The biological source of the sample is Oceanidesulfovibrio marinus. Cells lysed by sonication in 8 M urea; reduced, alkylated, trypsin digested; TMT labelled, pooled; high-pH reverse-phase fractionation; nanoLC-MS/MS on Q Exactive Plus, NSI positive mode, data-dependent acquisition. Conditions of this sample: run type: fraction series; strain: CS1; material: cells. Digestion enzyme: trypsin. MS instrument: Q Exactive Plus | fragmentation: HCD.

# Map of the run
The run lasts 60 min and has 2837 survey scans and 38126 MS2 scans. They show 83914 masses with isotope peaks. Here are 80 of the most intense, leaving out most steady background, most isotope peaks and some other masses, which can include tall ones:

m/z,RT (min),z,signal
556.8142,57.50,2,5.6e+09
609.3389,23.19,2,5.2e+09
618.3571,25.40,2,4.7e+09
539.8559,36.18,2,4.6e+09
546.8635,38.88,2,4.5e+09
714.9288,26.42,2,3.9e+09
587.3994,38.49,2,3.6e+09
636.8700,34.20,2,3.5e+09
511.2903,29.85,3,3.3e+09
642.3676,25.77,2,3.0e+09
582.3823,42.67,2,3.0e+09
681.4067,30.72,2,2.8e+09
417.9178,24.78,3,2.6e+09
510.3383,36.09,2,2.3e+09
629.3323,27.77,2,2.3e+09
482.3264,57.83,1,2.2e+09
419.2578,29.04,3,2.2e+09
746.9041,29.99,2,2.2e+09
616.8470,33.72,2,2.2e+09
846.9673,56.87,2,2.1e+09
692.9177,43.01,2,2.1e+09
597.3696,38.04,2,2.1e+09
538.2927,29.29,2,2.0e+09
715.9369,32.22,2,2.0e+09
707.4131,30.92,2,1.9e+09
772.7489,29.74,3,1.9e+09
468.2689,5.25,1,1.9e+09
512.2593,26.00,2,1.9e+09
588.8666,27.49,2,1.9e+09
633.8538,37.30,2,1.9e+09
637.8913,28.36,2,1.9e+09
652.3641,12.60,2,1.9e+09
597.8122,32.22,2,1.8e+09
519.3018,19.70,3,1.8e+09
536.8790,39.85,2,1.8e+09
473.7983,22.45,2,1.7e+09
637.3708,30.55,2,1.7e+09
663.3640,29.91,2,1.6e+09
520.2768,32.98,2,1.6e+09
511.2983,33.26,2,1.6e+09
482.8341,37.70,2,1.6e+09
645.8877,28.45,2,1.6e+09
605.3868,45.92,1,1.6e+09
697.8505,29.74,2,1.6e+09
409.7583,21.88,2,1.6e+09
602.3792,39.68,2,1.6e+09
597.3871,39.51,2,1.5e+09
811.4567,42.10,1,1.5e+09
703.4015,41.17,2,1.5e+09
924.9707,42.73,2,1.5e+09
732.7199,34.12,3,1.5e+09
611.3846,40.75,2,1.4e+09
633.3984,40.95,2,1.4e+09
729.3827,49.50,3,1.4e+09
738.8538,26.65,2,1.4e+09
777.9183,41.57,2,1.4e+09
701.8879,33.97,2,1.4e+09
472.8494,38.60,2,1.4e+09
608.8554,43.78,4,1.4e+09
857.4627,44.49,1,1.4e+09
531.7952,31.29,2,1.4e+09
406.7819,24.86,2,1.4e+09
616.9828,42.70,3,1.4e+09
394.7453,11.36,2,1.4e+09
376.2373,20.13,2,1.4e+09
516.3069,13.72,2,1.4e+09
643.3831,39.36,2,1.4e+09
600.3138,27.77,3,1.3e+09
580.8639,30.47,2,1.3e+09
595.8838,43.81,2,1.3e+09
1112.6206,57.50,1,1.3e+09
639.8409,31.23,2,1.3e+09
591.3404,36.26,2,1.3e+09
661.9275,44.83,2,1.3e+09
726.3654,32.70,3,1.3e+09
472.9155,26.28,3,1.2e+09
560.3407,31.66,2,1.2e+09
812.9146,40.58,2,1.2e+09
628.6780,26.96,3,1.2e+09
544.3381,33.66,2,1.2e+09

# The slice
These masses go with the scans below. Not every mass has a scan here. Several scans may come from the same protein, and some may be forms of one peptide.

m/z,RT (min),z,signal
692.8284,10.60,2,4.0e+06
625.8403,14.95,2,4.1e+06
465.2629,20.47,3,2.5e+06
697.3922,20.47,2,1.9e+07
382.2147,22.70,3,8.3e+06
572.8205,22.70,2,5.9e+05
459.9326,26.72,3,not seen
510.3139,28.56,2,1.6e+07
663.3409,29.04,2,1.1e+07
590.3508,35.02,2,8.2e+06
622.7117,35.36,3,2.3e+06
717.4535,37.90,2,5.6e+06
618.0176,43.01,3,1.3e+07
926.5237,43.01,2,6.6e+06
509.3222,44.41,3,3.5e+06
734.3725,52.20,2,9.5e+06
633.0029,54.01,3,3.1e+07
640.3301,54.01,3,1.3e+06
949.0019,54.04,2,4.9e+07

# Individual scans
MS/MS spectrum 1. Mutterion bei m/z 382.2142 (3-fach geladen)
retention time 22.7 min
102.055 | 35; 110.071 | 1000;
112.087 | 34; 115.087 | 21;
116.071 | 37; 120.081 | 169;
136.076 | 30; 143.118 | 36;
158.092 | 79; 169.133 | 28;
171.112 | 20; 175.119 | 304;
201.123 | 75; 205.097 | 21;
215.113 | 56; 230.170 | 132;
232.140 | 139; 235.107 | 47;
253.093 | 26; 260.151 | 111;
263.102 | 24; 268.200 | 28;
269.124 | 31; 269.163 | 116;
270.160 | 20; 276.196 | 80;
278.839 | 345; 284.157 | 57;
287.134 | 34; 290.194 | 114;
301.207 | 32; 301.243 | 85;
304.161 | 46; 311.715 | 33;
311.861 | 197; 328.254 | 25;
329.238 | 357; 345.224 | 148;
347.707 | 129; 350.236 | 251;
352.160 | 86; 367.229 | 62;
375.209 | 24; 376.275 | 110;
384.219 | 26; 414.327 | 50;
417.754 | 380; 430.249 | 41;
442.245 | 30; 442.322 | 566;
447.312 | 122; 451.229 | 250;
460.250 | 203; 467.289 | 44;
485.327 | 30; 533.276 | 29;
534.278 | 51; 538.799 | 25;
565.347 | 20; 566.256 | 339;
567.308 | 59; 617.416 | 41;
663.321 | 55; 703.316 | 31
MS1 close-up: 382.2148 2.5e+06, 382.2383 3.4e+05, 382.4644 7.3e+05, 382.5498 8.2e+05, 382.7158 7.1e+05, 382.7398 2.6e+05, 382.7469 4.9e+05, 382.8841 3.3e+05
Peptide candidates:
  [TMT6plex]-VLHDFER (99%)
From: Phenylacetate--CoA ligase family protein (E8L03_03020, A0ABX6NED4)
Peak labels:
110.07	H immonium
442.32	b2
329.24	b1
566.26	y4
175.12	y1
451.23	y3
120.08	F immonium
230.17	tag ion
347.71	b4++
290.19	b3++
352.16	y5++
301.24	a1
158.09	y1-NH3
414.33	a2
235.11	internal-DF-CO
304.16	y2
102.06	E immonium
287.13	y2-NH3
112.09	R-NH3 immonium
703.32	y5
253.09	internal-HD
263.10	internal-DF

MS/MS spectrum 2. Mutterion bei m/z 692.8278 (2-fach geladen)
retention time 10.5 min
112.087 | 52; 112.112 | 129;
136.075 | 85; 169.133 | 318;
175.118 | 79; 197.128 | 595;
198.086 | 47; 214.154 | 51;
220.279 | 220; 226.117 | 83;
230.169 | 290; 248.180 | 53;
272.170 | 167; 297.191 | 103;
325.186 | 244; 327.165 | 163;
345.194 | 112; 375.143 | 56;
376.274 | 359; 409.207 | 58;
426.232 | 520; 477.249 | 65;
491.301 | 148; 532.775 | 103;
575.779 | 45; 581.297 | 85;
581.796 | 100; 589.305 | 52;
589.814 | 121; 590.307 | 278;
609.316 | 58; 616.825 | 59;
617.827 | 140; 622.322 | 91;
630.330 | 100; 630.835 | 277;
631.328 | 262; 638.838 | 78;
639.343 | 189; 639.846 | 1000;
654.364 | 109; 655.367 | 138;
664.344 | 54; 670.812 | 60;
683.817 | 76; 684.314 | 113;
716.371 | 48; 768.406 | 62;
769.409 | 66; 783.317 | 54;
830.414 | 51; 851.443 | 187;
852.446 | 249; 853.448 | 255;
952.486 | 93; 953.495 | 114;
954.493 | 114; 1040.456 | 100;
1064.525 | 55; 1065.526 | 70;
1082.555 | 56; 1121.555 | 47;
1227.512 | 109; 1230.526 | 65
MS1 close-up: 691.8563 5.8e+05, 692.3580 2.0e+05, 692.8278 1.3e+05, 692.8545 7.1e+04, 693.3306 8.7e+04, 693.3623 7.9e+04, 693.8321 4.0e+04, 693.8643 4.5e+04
Peptide candidates:
  [TMT6plex]-DGTVNNYC[Carbamidomethyl]GR (90%)
From: Trehalose 6-phosphate synthase (E8L03_05590, A0ABX6NCW7)
Peak labels:
230.17	tag ion
684.31	precursor-NH3++
345.19	b1
1040.46	y9
136.08	Y immonium
175.12	y1
683.82	precursor-H2O++
375.14	y3-NH3
783.32	y6
112.09	R-NH3 immonium
830.41	b6
716.37	b5

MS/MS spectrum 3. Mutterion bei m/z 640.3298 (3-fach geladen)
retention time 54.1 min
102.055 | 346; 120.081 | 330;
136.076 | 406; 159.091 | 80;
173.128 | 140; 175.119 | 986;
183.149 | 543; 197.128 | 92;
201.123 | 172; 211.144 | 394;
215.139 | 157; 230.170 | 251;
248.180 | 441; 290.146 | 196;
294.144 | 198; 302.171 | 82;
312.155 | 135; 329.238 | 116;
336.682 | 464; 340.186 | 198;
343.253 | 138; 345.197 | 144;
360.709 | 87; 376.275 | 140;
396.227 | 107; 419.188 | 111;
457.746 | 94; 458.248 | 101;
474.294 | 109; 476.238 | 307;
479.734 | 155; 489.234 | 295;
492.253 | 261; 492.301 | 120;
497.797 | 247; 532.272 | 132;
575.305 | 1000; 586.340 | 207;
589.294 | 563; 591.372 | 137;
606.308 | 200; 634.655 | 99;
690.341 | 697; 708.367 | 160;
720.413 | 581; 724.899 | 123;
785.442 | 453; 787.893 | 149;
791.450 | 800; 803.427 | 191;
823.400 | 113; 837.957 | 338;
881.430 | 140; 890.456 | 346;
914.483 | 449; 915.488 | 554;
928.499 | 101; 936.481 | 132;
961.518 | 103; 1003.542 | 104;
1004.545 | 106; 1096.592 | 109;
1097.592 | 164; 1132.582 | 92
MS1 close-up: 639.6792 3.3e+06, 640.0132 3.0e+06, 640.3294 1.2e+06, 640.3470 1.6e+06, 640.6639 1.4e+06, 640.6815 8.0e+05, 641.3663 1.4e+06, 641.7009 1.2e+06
Peptide candidates:
  [TMT6plex]-DLQFIDLDEASFVR with a sodium ion in place of a proton (+21.982 Da); the site is not settled (40%)
  another sequence or form (60%)
From: Trehalose 6-phosphate synthase (E8L03_05590, A0ABX6NCW7), if the peptide is right
Peak labels:
175.12	y1
102.06	E immonium
120.08	F immonium
230.17	tag ion
586.34	b3
708.37	y6
787.89	y13++
345.20	b1
936.48	y8
823.40	y7
1096.59	b7
634.66	precursor-NH3+++

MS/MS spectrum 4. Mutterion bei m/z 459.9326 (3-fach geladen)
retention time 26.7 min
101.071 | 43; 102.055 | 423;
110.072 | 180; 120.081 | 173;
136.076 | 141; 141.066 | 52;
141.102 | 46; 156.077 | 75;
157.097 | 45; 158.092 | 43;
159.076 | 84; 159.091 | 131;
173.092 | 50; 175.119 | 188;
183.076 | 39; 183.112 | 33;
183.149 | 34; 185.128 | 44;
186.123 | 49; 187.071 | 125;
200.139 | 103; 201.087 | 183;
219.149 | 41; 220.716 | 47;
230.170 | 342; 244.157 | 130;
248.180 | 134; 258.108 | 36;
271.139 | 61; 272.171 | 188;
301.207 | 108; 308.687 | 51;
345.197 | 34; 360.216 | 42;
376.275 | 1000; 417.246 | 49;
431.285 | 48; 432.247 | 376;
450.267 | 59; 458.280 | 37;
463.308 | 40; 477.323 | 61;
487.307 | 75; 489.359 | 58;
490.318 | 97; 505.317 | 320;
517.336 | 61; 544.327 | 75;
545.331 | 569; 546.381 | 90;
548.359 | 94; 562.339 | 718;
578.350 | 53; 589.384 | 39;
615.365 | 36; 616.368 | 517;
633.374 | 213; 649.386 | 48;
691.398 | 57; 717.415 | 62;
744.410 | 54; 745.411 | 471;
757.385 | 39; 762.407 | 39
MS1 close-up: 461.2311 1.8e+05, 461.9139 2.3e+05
Peptide candidates:
  [TMT6plex]-AMIAEAGEK[TMT6plex] (99%)
From: HAMP domain-containing protein (E8L03_17095, A0ABX6NIQ4)
Peak labels:
376.28	y1
562.34	y3
545.33	b3
616.37	b4
745.41	b5
102.06	E immonium
432.25	b2
230.17	tag ion
505.32	y2
633.37	y4
201.09	internal-AE
244.16	y2-H2O++
187.07	internal-GE
301.21	b1
159.08	internal-GE-CO
487.31	y2-H2O
544.33	y3-H2O
717.42	a5
517.34	a3
744.41	y5-H2O
173.09	internal-AE-CO
185.13	internal-IA
183.08	internal-AE-H2O
615.37	y4-H2O
258.11	internal-EAG

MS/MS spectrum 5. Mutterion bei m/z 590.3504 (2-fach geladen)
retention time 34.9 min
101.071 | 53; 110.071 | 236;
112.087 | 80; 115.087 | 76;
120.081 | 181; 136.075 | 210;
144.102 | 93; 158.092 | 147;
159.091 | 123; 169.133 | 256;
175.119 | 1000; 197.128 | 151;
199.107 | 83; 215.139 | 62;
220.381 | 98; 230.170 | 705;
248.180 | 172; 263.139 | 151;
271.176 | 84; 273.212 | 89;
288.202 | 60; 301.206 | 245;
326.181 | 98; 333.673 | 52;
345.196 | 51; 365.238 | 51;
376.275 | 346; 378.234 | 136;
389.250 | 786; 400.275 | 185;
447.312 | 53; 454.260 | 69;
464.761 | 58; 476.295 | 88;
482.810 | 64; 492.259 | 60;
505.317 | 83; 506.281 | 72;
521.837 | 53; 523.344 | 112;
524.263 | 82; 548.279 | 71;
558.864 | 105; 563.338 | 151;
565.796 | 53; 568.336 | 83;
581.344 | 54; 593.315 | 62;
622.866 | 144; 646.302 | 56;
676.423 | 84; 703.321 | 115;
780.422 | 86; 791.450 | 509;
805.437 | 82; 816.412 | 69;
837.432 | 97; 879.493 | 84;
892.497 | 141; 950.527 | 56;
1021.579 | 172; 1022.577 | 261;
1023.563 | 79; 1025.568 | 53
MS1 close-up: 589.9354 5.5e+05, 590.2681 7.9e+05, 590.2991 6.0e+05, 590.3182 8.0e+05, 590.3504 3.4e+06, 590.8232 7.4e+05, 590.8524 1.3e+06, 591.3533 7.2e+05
Peptide candidates:
  [TMT6plex]-AVYLDTLR (99%)
From: Phenylacetate--CoA ligase family protein (E8L03_03020, A0ABX6NED4)
Peak labels:
175.12	y1
389.25	y3
230.17	tag ion
791.45	b5
301.21	b1
136.08	Y immonium
400.28	b2
563.34	b3
197.13	internal-TL-H2O
263.14	internal-VY
158.09	y1-NH3
892.50	b6
273.21	a1
780.42	y6
271.18	y2-NH3
879.49	y7
676.42	b4
112.09	R-NH3 immonium
215.14	internal-TL
288.20	y2
581.34	precursor-H2O++

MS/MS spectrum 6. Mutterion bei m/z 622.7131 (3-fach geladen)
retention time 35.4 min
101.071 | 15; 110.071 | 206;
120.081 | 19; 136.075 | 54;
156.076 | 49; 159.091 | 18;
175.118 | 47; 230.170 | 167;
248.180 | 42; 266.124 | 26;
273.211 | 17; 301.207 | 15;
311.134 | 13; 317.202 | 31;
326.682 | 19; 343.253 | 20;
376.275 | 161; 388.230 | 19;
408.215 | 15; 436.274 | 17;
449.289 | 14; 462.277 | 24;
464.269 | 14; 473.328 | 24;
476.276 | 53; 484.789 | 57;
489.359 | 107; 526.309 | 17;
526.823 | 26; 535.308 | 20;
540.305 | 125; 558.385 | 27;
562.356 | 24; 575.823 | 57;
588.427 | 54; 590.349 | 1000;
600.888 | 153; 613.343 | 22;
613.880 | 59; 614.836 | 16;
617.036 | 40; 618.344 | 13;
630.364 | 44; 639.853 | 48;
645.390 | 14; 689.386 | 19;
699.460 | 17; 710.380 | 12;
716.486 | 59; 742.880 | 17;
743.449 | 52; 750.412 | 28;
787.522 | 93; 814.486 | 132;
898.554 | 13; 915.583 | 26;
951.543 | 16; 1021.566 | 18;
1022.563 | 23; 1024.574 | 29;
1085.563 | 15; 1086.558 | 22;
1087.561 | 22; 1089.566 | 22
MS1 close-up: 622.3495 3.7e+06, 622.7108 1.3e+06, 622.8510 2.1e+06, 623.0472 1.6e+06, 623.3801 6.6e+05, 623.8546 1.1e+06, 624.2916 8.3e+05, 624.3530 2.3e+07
Peptide candidates:
  [TMT6plex]-AVTELAHQAQVLK[TMT6plex] (99%)
From: HAMP domain-containing protein (E8L03_17095, A0ABX6NIQ4)
Peak labels:
110.07	H immonium
230.17	tag ion
376.28	y1
814.49	b6
540.31	b8++
489.36	y2
787.52	y5
716.49	y4
575.82	b9++
588.43	y3
476.28	b7++
743.45	b5
639.85	b10++
630.36	b4
617.04	precursor-NH3+++
526.82	y7++
915.58	y6
473.33	a3
689.39	b11++
273.21	a1
699.46	y4-NH3
951.54	b7
301.21	b1
101.07	Q immonium
898.55	y6-NH3

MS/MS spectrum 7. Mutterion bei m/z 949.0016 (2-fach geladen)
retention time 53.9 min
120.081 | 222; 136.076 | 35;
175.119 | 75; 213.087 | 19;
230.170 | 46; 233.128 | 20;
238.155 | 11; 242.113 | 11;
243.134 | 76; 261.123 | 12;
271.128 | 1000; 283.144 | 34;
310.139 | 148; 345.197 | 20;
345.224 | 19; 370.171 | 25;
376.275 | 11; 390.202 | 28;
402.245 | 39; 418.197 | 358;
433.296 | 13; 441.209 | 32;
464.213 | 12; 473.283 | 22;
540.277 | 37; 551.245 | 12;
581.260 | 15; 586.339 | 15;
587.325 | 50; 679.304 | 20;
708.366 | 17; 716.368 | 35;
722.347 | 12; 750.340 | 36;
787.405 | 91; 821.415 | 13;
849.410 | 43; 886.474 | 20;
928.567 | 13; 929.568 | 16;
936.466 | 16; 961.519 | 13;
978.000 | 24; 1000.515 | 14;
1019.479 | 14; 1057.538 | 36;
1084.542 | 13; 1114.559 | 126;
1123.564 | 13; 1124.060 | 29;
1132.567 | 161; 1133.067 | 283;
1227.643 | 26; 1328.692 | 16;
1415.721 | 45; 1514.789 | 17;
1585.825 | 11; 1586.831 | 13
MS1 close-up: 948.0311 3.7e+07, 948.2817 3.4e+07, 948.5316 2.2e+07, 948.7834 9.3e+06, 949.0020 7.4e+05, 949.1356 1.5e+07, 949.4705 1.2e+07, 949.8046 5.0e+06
Peptide candidates:
  [TMT6plex]-DLQFIDLDEASFVR (90%)
From: Trehalose 6-phosphate synthase (E8L03_05590, A0ABX6NCW7)
Peak labels:
120.08	F immonium
175.12	y1
230.17	tag ion
345.20	b1
708.37	y6
586.34	b3
961.52	b6

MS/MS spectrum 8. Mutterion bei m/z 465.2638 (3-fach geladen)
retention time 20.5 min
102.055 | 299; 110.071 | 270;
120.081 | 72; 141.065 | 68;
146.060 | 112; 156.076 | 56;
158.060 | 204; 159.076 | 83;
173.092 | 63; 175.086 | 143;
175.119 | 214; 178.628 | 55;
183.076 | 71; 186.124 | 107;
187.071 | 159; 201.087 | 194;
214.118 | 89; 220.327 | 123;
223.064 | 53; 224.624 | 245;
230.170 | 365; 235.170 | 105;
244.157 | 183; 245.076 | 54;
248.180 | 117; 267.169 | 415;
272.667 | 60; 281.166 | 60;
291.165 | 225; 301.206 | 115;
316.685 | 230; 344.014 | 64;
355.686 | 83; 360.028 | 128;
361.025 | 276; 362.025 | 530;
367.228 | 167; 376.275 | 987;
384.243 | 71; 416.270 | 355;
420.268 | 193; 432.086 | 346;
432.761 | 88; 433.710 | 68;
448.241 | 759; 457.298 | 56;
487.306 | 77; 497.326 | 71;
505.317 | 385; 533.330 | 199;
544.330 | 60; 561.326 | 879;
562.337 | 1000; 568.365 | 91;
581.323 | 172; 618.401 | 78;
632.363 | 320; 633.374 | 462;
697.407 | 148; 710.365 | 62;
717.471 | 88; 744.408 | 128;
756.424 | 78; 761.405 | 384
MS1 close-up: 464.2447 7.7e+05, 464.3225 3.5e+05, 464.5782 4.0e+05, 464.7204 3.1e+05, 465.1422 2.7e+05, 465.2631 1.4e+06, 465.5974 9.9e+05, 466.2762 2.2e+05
Compared with scan 4, this peptide measures about 15.99 Da heavier. Shared peaks include scan 4's b1, y1, y2, y3 and y4. Moved by the same mass: scan 4's b2 to 448.24, b3 to 561.33, b4 to 632.36, b5 to 761.41.
Peptide candidates:
  [TMT6plex]-AM[Oxidation]IAEAGEK[TMT6plex] (99%)
From: HAMP domain-containing protein (E8L03_17095, A0ABX6NIQ4)
Peak labels:
562.34	y3
376.28	y1
561.33	b3
448.24	b2
633.37	y4
505.32	y2
761.41	b5
230.17	tag ion
632.36	b4
102.06	E immonium
533.33	a3
201.09	internal-AE
244.16	y2-H2O++
187.07	internal-GE
697.41	b5-CH4SO
744.41	y5-H2O
301.21	b1
568.37	b4-CH4SO
159.08	internal-GE-CO
487.31	y2-H2O
384.24	b2-CH4SO
183.08	internal-AE-H2O
497.33	b3-CH4SO
173.09	internal-AE-CO
272.67	y3-H2O++
544.33	y3-H2O

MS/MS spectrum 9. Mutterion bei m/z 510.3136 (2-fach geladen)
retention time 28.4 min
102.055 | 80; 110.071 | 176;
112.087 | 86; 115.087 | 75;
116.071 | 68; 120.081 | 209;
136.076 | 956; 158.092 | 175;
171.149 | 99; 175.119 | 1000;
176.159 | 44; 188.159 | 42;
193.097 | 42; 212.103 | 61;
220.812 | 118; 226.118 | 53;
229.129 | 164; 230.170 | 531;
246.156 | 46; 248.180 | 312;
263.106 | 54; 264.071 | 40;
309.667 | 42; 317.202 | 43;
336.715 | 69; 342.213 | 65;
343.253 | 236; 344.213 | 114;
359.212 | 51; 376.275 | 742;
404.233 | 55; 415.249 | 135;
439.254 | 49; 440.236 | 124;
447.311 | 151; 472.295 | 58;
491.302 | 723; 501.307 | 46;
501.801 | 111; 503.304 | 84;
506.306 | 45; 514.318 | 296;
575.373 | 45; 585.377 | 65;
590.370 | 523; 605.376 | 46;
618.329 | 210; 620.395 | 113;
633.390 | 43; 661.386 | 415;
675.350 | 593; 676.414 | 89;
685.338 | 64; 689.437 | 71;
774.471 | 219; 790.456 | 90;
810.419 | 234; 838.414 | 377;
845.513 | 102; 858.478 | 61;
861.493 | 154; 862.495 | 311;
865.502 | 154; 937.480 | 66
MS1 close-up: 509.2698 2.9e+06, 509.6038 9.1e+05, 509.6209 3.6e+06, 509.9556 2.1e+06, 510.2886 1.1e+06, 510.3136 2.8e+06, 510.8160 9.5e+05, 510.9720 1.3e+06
Peptide candidates:
  [TMT6plex]-NAVFLAR (99%)
From: Trehalose 6-phosphate synthase (E8L03_05590, A0ABX6NCW7)
Peak labels:
175.12	y1
230.17	tag ion
661.39	b4
514.32	b3
774.47	b5
120.08	F immonium
158.09	y1-NH3
229.13	y2-NH3
415.25	b2
344.21	b1
501.80	precursor-NH3++
845.51	b6
676.41	y6
112.09	R-NH3 immonium
342.21	y3-NH3
605.38	y5
246.16	y2
501.31	precursor-H2O++
506.31	y4
633.39	a4

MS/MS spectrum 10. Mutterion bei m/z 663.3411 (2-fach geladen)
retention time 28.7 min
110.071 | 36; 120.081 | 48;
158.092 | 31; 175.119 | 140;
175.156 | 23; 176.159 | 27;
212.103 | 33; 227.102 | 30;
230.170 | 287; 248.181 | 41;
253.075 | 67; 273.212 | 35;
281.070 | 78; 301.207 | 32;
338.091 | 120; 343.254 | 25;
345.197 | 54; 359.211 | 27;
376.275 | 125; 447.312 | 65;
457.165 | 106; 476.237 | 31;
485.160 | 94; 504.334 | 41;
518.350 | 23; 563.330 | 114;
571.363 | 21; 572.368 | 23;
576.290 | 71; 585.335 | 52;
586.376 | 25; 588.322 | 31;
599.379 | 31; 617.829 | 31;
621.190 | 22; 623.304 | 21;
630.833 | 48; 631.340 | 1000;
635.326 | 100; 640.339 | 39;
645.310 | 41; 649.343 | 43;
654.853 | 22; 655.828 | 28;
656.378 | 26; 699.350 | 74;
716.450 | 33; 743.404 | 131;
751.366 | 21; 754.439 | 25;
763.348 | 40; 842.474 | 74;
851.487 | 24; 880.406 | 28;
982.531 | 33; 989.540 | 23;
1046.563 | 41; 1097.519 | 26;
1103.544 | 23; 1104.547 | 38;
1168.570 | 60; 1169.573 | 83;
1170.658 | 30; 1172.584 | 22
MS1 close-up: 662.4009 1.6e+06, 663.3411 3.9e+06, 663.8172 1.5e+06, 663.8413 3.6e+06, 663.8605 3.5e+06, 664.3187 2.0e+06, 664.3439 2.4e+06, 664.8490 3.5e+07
Peptide candidates:
  [TMT6plex]-AM[Oxidation]AEDIFAGR (30%)
  another sequence or form (70%)
From: Trehalose 6-phosphate synthase (E8L03_05590, A0ABX6NCW7), if the peptide is right
Peak labels:
631.34	precursor-CH4SO++
230.17	tag ion
175.12	y1
563.33	y5
699.35	b5-CH4SO
120.08	F immonium
763.35	b5
273.21	a1
301.21	b1
158.09	y1-NH3

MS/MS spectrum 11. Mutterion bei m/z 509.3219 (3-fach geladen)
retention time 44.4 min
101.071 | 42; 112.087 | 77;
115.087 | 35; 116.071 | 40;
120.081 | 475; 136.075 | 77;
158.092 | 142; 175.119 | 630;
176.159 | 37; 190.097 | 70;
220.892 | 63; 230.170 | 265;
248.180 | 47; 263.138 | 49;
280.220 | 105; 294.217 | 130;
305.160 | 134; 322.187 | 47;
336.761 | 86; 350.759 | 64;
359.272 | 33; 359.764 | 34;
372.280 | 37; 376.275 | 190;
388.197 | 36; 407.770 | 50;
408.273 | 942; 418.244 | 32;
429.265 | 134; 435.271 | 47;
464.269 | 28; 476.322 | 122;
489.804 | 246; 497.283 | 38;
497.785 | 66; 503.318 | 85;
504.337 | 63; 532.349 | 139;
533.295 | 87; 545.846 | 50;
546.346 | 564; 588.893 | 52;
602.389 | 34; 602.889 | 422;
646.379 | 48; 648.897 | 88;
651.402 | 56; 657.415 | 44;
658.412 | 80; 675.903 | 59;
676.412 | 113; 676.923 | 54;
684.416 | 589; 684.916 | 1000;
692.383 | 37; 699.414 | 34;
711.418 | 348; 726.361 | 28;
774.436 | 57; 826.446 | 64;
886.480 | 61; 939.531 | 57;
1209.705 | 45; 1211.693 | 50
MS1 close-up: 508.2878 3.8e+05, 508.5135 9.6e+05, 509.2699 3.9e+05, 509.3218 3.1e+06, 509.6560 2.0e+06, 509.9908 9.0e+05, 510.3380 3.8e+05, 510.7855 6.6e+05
Peptide candidates:
  [TMT6plex]-K[TMT6plex]IDYLLFR (99%)
From: Phenylacetate--CoA ligase family protein (E8L03_03020, A0ABX6NED4)
Peak labels:
408.27	b3++
175.12	y1
546.35	b5++
120.08	F immonium
602.89	b6++
711.42	y5
230.17	tag ion
489.80	b4++
158.09	y1-NH3
305.16	y2-NH3
294.22	b1++
503.32	precursor-H2O+++
112.09	R-NH3 immonium
136.08	Y immonium
826.45	y6
350.76	b2++
939.53	y7
322.19	y2
435.27	y3
418.24	y3-NH3

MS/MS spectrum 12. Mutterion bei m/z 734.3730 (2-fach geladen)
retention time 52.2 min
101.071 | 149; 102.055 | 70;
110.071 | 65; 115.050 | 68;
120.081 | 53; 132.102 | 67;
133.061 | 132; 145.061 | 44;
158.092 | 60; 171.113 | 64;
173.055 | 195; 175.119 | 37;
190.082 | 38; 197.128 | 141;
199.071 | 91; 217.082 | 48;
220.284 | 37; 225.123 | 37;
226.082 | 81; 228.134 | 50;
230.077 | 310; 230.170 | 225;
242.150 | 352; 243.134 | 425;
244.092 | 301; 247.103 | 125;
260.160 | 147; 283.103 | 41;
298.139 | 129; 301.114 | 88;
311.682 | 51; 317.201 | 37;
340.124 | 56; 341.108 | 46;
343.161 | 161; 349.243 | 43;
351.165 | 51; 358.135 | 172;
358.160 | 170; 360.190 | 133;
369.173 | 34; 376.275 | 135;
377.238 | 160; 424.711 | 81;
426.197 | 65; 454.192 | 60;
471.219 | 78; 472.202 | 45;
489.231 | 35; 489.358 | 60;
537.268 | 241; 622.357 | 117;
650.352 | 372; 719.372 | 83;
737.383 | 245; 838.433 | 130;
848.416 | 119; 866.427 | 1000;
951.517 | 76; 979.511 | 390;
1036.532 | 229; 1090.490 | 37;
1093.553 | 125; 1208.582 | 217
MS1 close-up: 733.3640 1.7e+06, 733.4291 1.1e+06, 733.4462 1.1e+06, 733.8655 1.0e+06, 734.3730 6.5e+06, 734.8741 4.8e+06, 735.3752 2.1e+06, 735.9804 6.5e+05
Peptide candidates:
  [TMT6plex]-FC[Carbamidomethyl]ISELGGDQL (99%)
From: Phenylacetate--CoA ligase family protein (E8L03_03020, A0ABX6NED4)
Peak labels:
866.43	b5
243.13	y2-NH3
979.51	b6
650.35	b3
242.15	y2-H2O
230.08	internal-GGD
244.09	internal-DQ
737.38	b4
537.27	b2
1036.53	b7
230.17	tag ion
1208.58	b9
173.06	internal-GD
358.14	internal-GGDQ
358.16	y3-NH3
343.16	internal-LGGD
377.24	b1
101.07	Q immonium
260.16	y2
838.43	a5
1093.55	b8
848.42	b5-H2O
622.36	a3
199.07	internal-SE-H2O
301.11	internal-GDQ
719.37	b4-H2O
471.22	y5-H2O
951.52	a6
102.06	E immonium
115.05	internal-GG
132.10	y1
171.11	internal-LG
120.08	F immonium
228.13	internal-LGG
217.08	internal-SE
472.20	y5-NH3
145.06	internal-GD-CO
349.24	a1
489.23	y5

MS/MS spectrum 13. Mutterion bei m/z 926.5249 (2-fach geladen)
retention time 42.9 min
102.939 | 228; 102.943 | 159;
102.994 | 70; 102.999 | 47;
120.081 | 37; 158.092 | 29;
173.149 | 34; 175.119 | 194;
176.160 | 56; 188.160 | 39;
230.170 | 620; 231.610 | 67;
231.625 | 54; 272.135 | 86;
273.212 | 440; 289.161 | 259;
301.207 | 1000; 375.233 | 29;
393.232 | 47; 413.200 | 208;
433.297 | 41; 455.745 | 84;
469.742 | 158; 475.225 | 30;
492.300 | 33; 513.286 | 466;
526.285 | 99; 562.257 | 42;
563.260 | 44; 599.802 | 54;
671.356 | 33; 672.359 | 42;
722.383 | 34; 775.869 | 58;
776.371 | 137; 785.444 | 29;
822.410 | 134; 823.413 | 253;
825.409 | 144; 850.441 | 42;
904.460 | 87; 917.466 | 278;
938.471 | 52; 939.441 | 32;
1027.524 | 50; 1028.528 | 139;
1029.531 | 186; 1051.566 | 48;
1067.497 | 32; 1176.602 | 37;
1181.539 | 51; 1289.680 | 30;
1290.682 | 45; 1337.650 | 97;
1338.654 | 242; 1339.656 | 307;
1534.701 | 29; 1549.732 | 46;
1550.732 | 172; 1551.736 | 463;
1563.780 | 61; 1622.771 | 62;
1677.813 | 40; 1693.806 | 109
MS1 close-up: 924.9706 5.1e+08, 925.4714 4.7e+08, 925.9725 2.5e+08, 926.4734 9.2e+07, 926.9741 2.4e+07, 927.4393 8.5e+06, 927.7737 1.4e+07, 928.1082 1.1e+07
Peptide candidates:
  [TMT6plex]-YVQEGVC[Carbamidomethyl]LLQGK[TMT6plex] (90%)
From: Trehalose 6-phosphate synthase (E8L03_05590, A0ABX6NCW7)
Peak labels:
230.17	tag ion
393.23	b1
672.36	y10-NH3++
433.30	y2
492.30	b2
Probably mixed in: [TMT6plex]-APDGTLQDFLSGENR, charge 2, m/z 924.97; its peaks: y1 175.12, y2 289.16, y4 475.23, b3 513.29, y5 562.26, b5 671.36, y7 822.41, b8 1027.52

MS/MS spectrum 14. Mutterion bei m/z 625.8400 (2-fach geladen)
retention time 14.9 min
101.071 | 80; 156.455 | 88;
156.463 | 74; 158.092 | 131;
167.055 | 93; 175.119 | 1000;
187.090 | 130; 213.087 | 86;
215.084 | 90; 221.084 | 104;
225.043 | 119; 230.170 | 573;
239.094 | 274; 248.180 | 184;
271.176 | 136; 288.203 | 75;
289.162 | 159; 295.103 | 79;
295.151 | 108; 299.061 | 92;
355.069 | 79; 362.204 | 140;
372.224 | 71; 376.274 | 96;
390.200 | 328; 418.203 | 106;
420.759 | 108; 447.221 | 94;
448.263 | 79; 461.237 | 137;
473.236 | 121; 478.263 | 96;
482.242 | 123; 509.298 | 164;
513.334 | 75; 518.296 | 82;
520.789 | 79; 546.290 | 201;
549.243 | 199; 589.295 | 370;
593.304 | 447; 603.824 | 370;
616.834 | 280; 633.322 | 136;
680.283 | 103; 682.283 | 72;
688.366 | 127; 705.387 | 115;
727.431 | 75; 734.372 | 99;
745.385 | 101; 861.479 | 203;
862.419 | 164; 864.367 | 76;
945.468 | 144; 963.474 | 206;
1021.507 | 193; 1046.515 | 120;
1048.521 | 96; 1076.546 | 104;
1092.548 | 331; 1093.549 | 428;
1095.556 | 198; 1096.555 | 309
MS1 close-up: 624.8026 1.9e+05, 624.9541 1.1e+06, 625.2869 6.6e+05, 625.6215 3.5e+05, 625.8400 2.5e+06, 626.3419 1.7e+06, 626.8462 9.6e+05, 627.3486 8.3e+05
Peptide candidates:
  [TMT6plex]-C[Carbamidomethyl]GVSTQTIR (99%)
From: DeoR family transcriptional regulator (DQK91_18130, A0A6P1ZD22)
Peak labels:
175.12	y1
230.17	tag ion
390.20	b1
616.83	precursor-H2O++
963.47	b7
861.48	y8
546.29	b3
945.47	b7-H2O
362.20	a1
271.18	y2-NH3
633.32	b4
158.09	y1-NH3
688.37	y6-NH3
705.39	y6
734.37	b5
447.22	b2
518.30	a3
101.07	Q immonium
288.20	y2
372.22	y3-NH3

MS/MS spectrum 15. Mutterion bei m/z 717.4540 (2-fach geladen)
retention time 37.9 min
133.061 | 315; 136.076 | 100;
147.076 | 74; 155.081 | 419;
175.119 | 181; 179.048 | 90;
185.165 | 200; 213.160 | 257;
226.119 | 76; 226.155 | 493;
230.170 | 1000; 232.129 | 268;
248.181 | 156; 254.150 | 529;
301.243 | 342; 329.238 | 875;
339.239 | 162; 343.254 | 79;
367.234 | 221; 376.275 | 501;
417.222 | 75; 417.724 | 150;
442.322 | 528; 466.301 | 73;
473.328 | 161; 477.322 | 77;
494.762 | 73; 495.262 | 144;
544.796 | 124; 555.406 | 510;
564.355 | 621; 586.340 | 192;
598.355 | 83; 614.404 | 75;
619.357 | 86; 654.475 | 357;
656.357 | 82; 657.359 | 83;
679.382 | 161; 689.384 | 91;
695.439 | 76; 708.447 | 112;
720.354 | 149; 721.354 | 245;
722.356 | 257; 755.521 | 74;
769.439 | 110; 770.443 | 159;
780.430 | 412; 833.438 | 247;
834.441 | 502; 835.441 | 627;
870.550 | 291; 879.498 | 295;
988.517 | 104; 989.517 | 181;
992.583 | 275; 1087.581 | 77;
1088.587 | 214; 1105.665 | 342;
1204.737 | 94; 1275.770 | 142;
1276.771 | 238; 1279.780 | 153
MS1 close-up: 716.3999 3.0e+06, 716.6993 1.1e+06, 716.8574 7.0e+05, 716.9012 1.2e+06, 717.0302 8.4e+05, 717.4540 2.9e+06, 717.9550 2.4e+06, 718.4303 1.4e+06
Peptide candidates:
  [TMT6plex]-VILVTDSTK[TMT6plex] (99%)
From: DeoR family transcriptional regulator (DQK91_18130, A0A6P1ZD22)
Peak labels:
230.17	tag ion
329.24	b1
564.36	y3
442.32	b2
555.41	b3
376.28	y1
780.43	y5
654.48	b4
1105.67	y8
301.24	a1
879.50	y6
870.55	b6
992.58	y7
679.38	y4
708.45	precursor-H2O++
477.32	y2
755.52	b5

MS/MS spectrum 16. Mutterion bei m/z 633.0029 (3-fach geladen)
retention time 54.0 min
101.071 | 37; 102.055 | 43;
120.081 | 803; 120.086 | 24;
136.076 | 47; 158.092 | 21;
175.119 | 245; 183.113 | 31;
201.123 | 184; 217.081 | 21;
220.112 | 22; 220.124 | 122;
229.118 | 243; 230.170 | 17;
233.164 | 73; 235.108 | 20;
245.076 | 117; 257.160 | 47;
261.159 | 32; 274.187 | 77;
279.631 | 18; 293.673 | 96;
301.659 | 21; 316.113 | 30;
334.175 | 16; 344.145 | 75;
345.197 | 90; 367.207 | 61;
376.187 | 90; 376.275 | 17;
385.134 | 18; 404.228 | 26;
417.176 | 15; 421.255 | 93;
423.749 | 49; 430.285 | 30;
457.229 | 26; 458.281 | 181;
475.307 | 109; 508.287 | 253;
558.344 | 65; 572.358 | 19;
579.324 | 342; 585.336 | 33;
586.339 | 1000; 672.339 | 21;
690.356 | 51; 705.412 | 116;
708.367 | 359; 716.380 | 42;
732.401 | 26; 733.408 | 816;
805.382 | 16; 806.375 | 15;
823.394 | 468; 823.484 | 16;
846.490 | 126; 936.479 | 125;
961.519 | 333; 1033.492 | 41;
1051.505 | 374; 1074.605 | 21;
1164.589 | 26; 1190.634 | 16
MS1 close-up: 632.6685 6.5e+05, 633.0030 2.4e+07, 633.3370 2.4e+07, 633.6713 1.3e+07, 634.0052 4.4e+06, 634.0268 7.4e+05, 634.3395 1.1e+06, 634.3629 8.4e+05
Same neutral mass as scan 7, in a different charge state and at about the same time. Recurring here: scan 7's b1, b3, b6, y1 and y6.
Peptide candidates:
  [TMT6plex]-DLQFIDLDEASFVR (99%)
From: Trehalose 6-phosphate synthase (E8L03_05590, A0ABX6NCW7)
Peak labels:
586.34	b3
733.41	b4
120.08	F immonium
823.39	y7
1051.51	y9
708.37	y6
579.32	y5
961.52	b6
508.29	y4
175.12	y1
229.12	internal-ID
201.12	internal-ID-CO
458.28	b2
846.49	b5
936.48	y8
245.08	internal-DE
705.41	a4
421.26	y3
345.20	b1
376.19	internal-FID
274.19	y2
344.15	internal-DLD
233.16	internal-FI-CO
558.34	a3
690.36	y6-H2O
257.16	y2-NH3
102.06	E immonium
716.38	b4-NH3
1033.49	y9-H2O
101.07	Q immonium
261.16	internal-FI
430.29	a2
316.11	internal-DEA
404.23	y3-NH3
1164.59	y10
457.23	internal-IDLD
217.08	internal-DE-CO
1074.61	b7
158.09	y1-NH3
235.11	internal-SF
230.17	tag ion
334.18	internal-SFV
805.38	y7-H2O

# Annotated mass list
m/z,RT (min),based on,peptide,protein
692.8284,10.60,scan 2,[TMT6plex]-DGTVNNYC[Carbamidomethyl]GR,Trehalose 6-phosphate synthase (A0ABX6NCW7)
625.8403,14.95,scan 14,[TMT6plex]-C[Carbamidomethyl]GVSTQTIR,DeoR family transcriptional regulator (A0A6P1ZD22)
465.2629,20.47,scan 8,[TMT6plex]-AM[Oxidation]IAEAGEK[TMT6plex],HAMP domain-containing protein (A0ABX6NIQ4)
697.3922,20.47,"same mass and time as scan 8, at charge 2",[TMT6plex]-AM[Oxidation]IAEAGEK[TMT6plex],HAMP domain-containing protein (A0ABX6NIQ4)
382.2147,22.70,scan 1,[TMT6plex]-VLHDFER,Phenylacetate--CoA ligase family protein (A0ABX6NED4)
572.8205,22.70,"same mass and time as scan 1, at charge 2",[TMT6plex]-VLHDFER,Phenylacetate--CoA ligase family protein (A0ABX6NED4)
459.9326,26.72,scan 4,[TMT6plex]-AMIAEAGEK[TMT6plex],HAMP domain-containing protein (A0ABX6NIQ4)
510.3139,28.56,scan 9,[TMT6plex]-NAVFLAR,Trehalose 6-phosphate synthase (A0ABX6NCW7)
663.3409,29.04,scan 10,[TMT6plex]-AM[Oxidation]AEDIFAGR (only a guess),"Trehalose 6-phosphate synthase (A0ABX6NCW7), if the peptide is right"
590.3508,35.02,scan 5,[TMT6plex]-AVYLDTLR,Phenylacetate--CoA ligase family protein (A0ABX6NED4)
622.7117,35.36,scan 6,[TMT6plex]-AVTELAHQAQVLK[TMT6plex],HAMP domain-containing protein (A0ABX6NIQ4)
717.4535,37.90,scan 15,[TMT6plex]-VILVTDSTK[TMT6plex],DeoR family transcriptional regulator (A0A6P1ZD22)
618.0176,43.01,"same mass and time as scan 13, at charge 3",[TMT6plex]-YVQEGVC[Carbamidomethyl]LLQGK[TMT6plex],Trehalose 6-phosphate synthase (A0ABX6NCW7)
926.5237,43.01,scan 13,[TMT6plex]-YVQEGVC[Carbamidomethyl]LLQGK[TMT6plex],Trehalose 6-phosphate synthase (A0ABX6NCW7)
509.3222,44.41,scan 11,[TMT6plex]-K[TMT6plex]IDYLLFR,Phenylacetate--CoA ligase family protein (A0ABX6NED4)
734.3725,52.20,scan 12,[TMT6plex]-FC[Carbamidomethyl]ISELGGDQL,Phenylacetate--CoA ligase family protein (A0ABX6NED4)
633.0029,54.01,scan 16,[TMT6plex]-DLQFIDLDEASFVR,Trehalose 6-phosphate synthase (A0ABX6NCW7)
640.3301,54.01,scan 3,[TMT6plex]-DLQFIDLDEASFVR with a sodium ion in place of a proton (+21.982 Da); the site is not settled (only a guess),"Trehalose 6-phosphate synthase (A0ABX6NCW7), if the peptide is right"
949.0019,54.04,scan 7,[TMT6plex]-DLQFIDLDEASFVR,Trehalose 6-phosphate synthase (A0ABX6NCW7)

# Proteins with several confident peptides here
- Scans 1, 5, 11 and 12: 4 peptides of Phenylacetate--CoA ligase family protein (E8L03_03020, A0ABX6NED4). These scans cover residues 188-195, 249-255, 395-402 and 449-459 of its 459 residues.
- Scans 2, 7, 9, 13 and 16: 4 peptides of Trehalose 6-phosphate synthase (E8L03_05590, A0ABX6NCW7). These scans cover residues 94-107, 119-130, 140-149 and 159-165 of its 408 residues. Scans 3 and 10 may belong here too.
- Scans 4, 6 and 8: 2 peptides of HAMP domain-containing protein (E8L03_17095, A0ABX6NIQ4). These scans cover residues 428-436 and 731-743 of its 758 residues.
- Scans 14 and 15: 2 peptides of DeoR family transcriptional regulator (DQK91_18130, A0A6P1ZD22). These scans cover residues 35-43 and 208-216 of its 265 residues.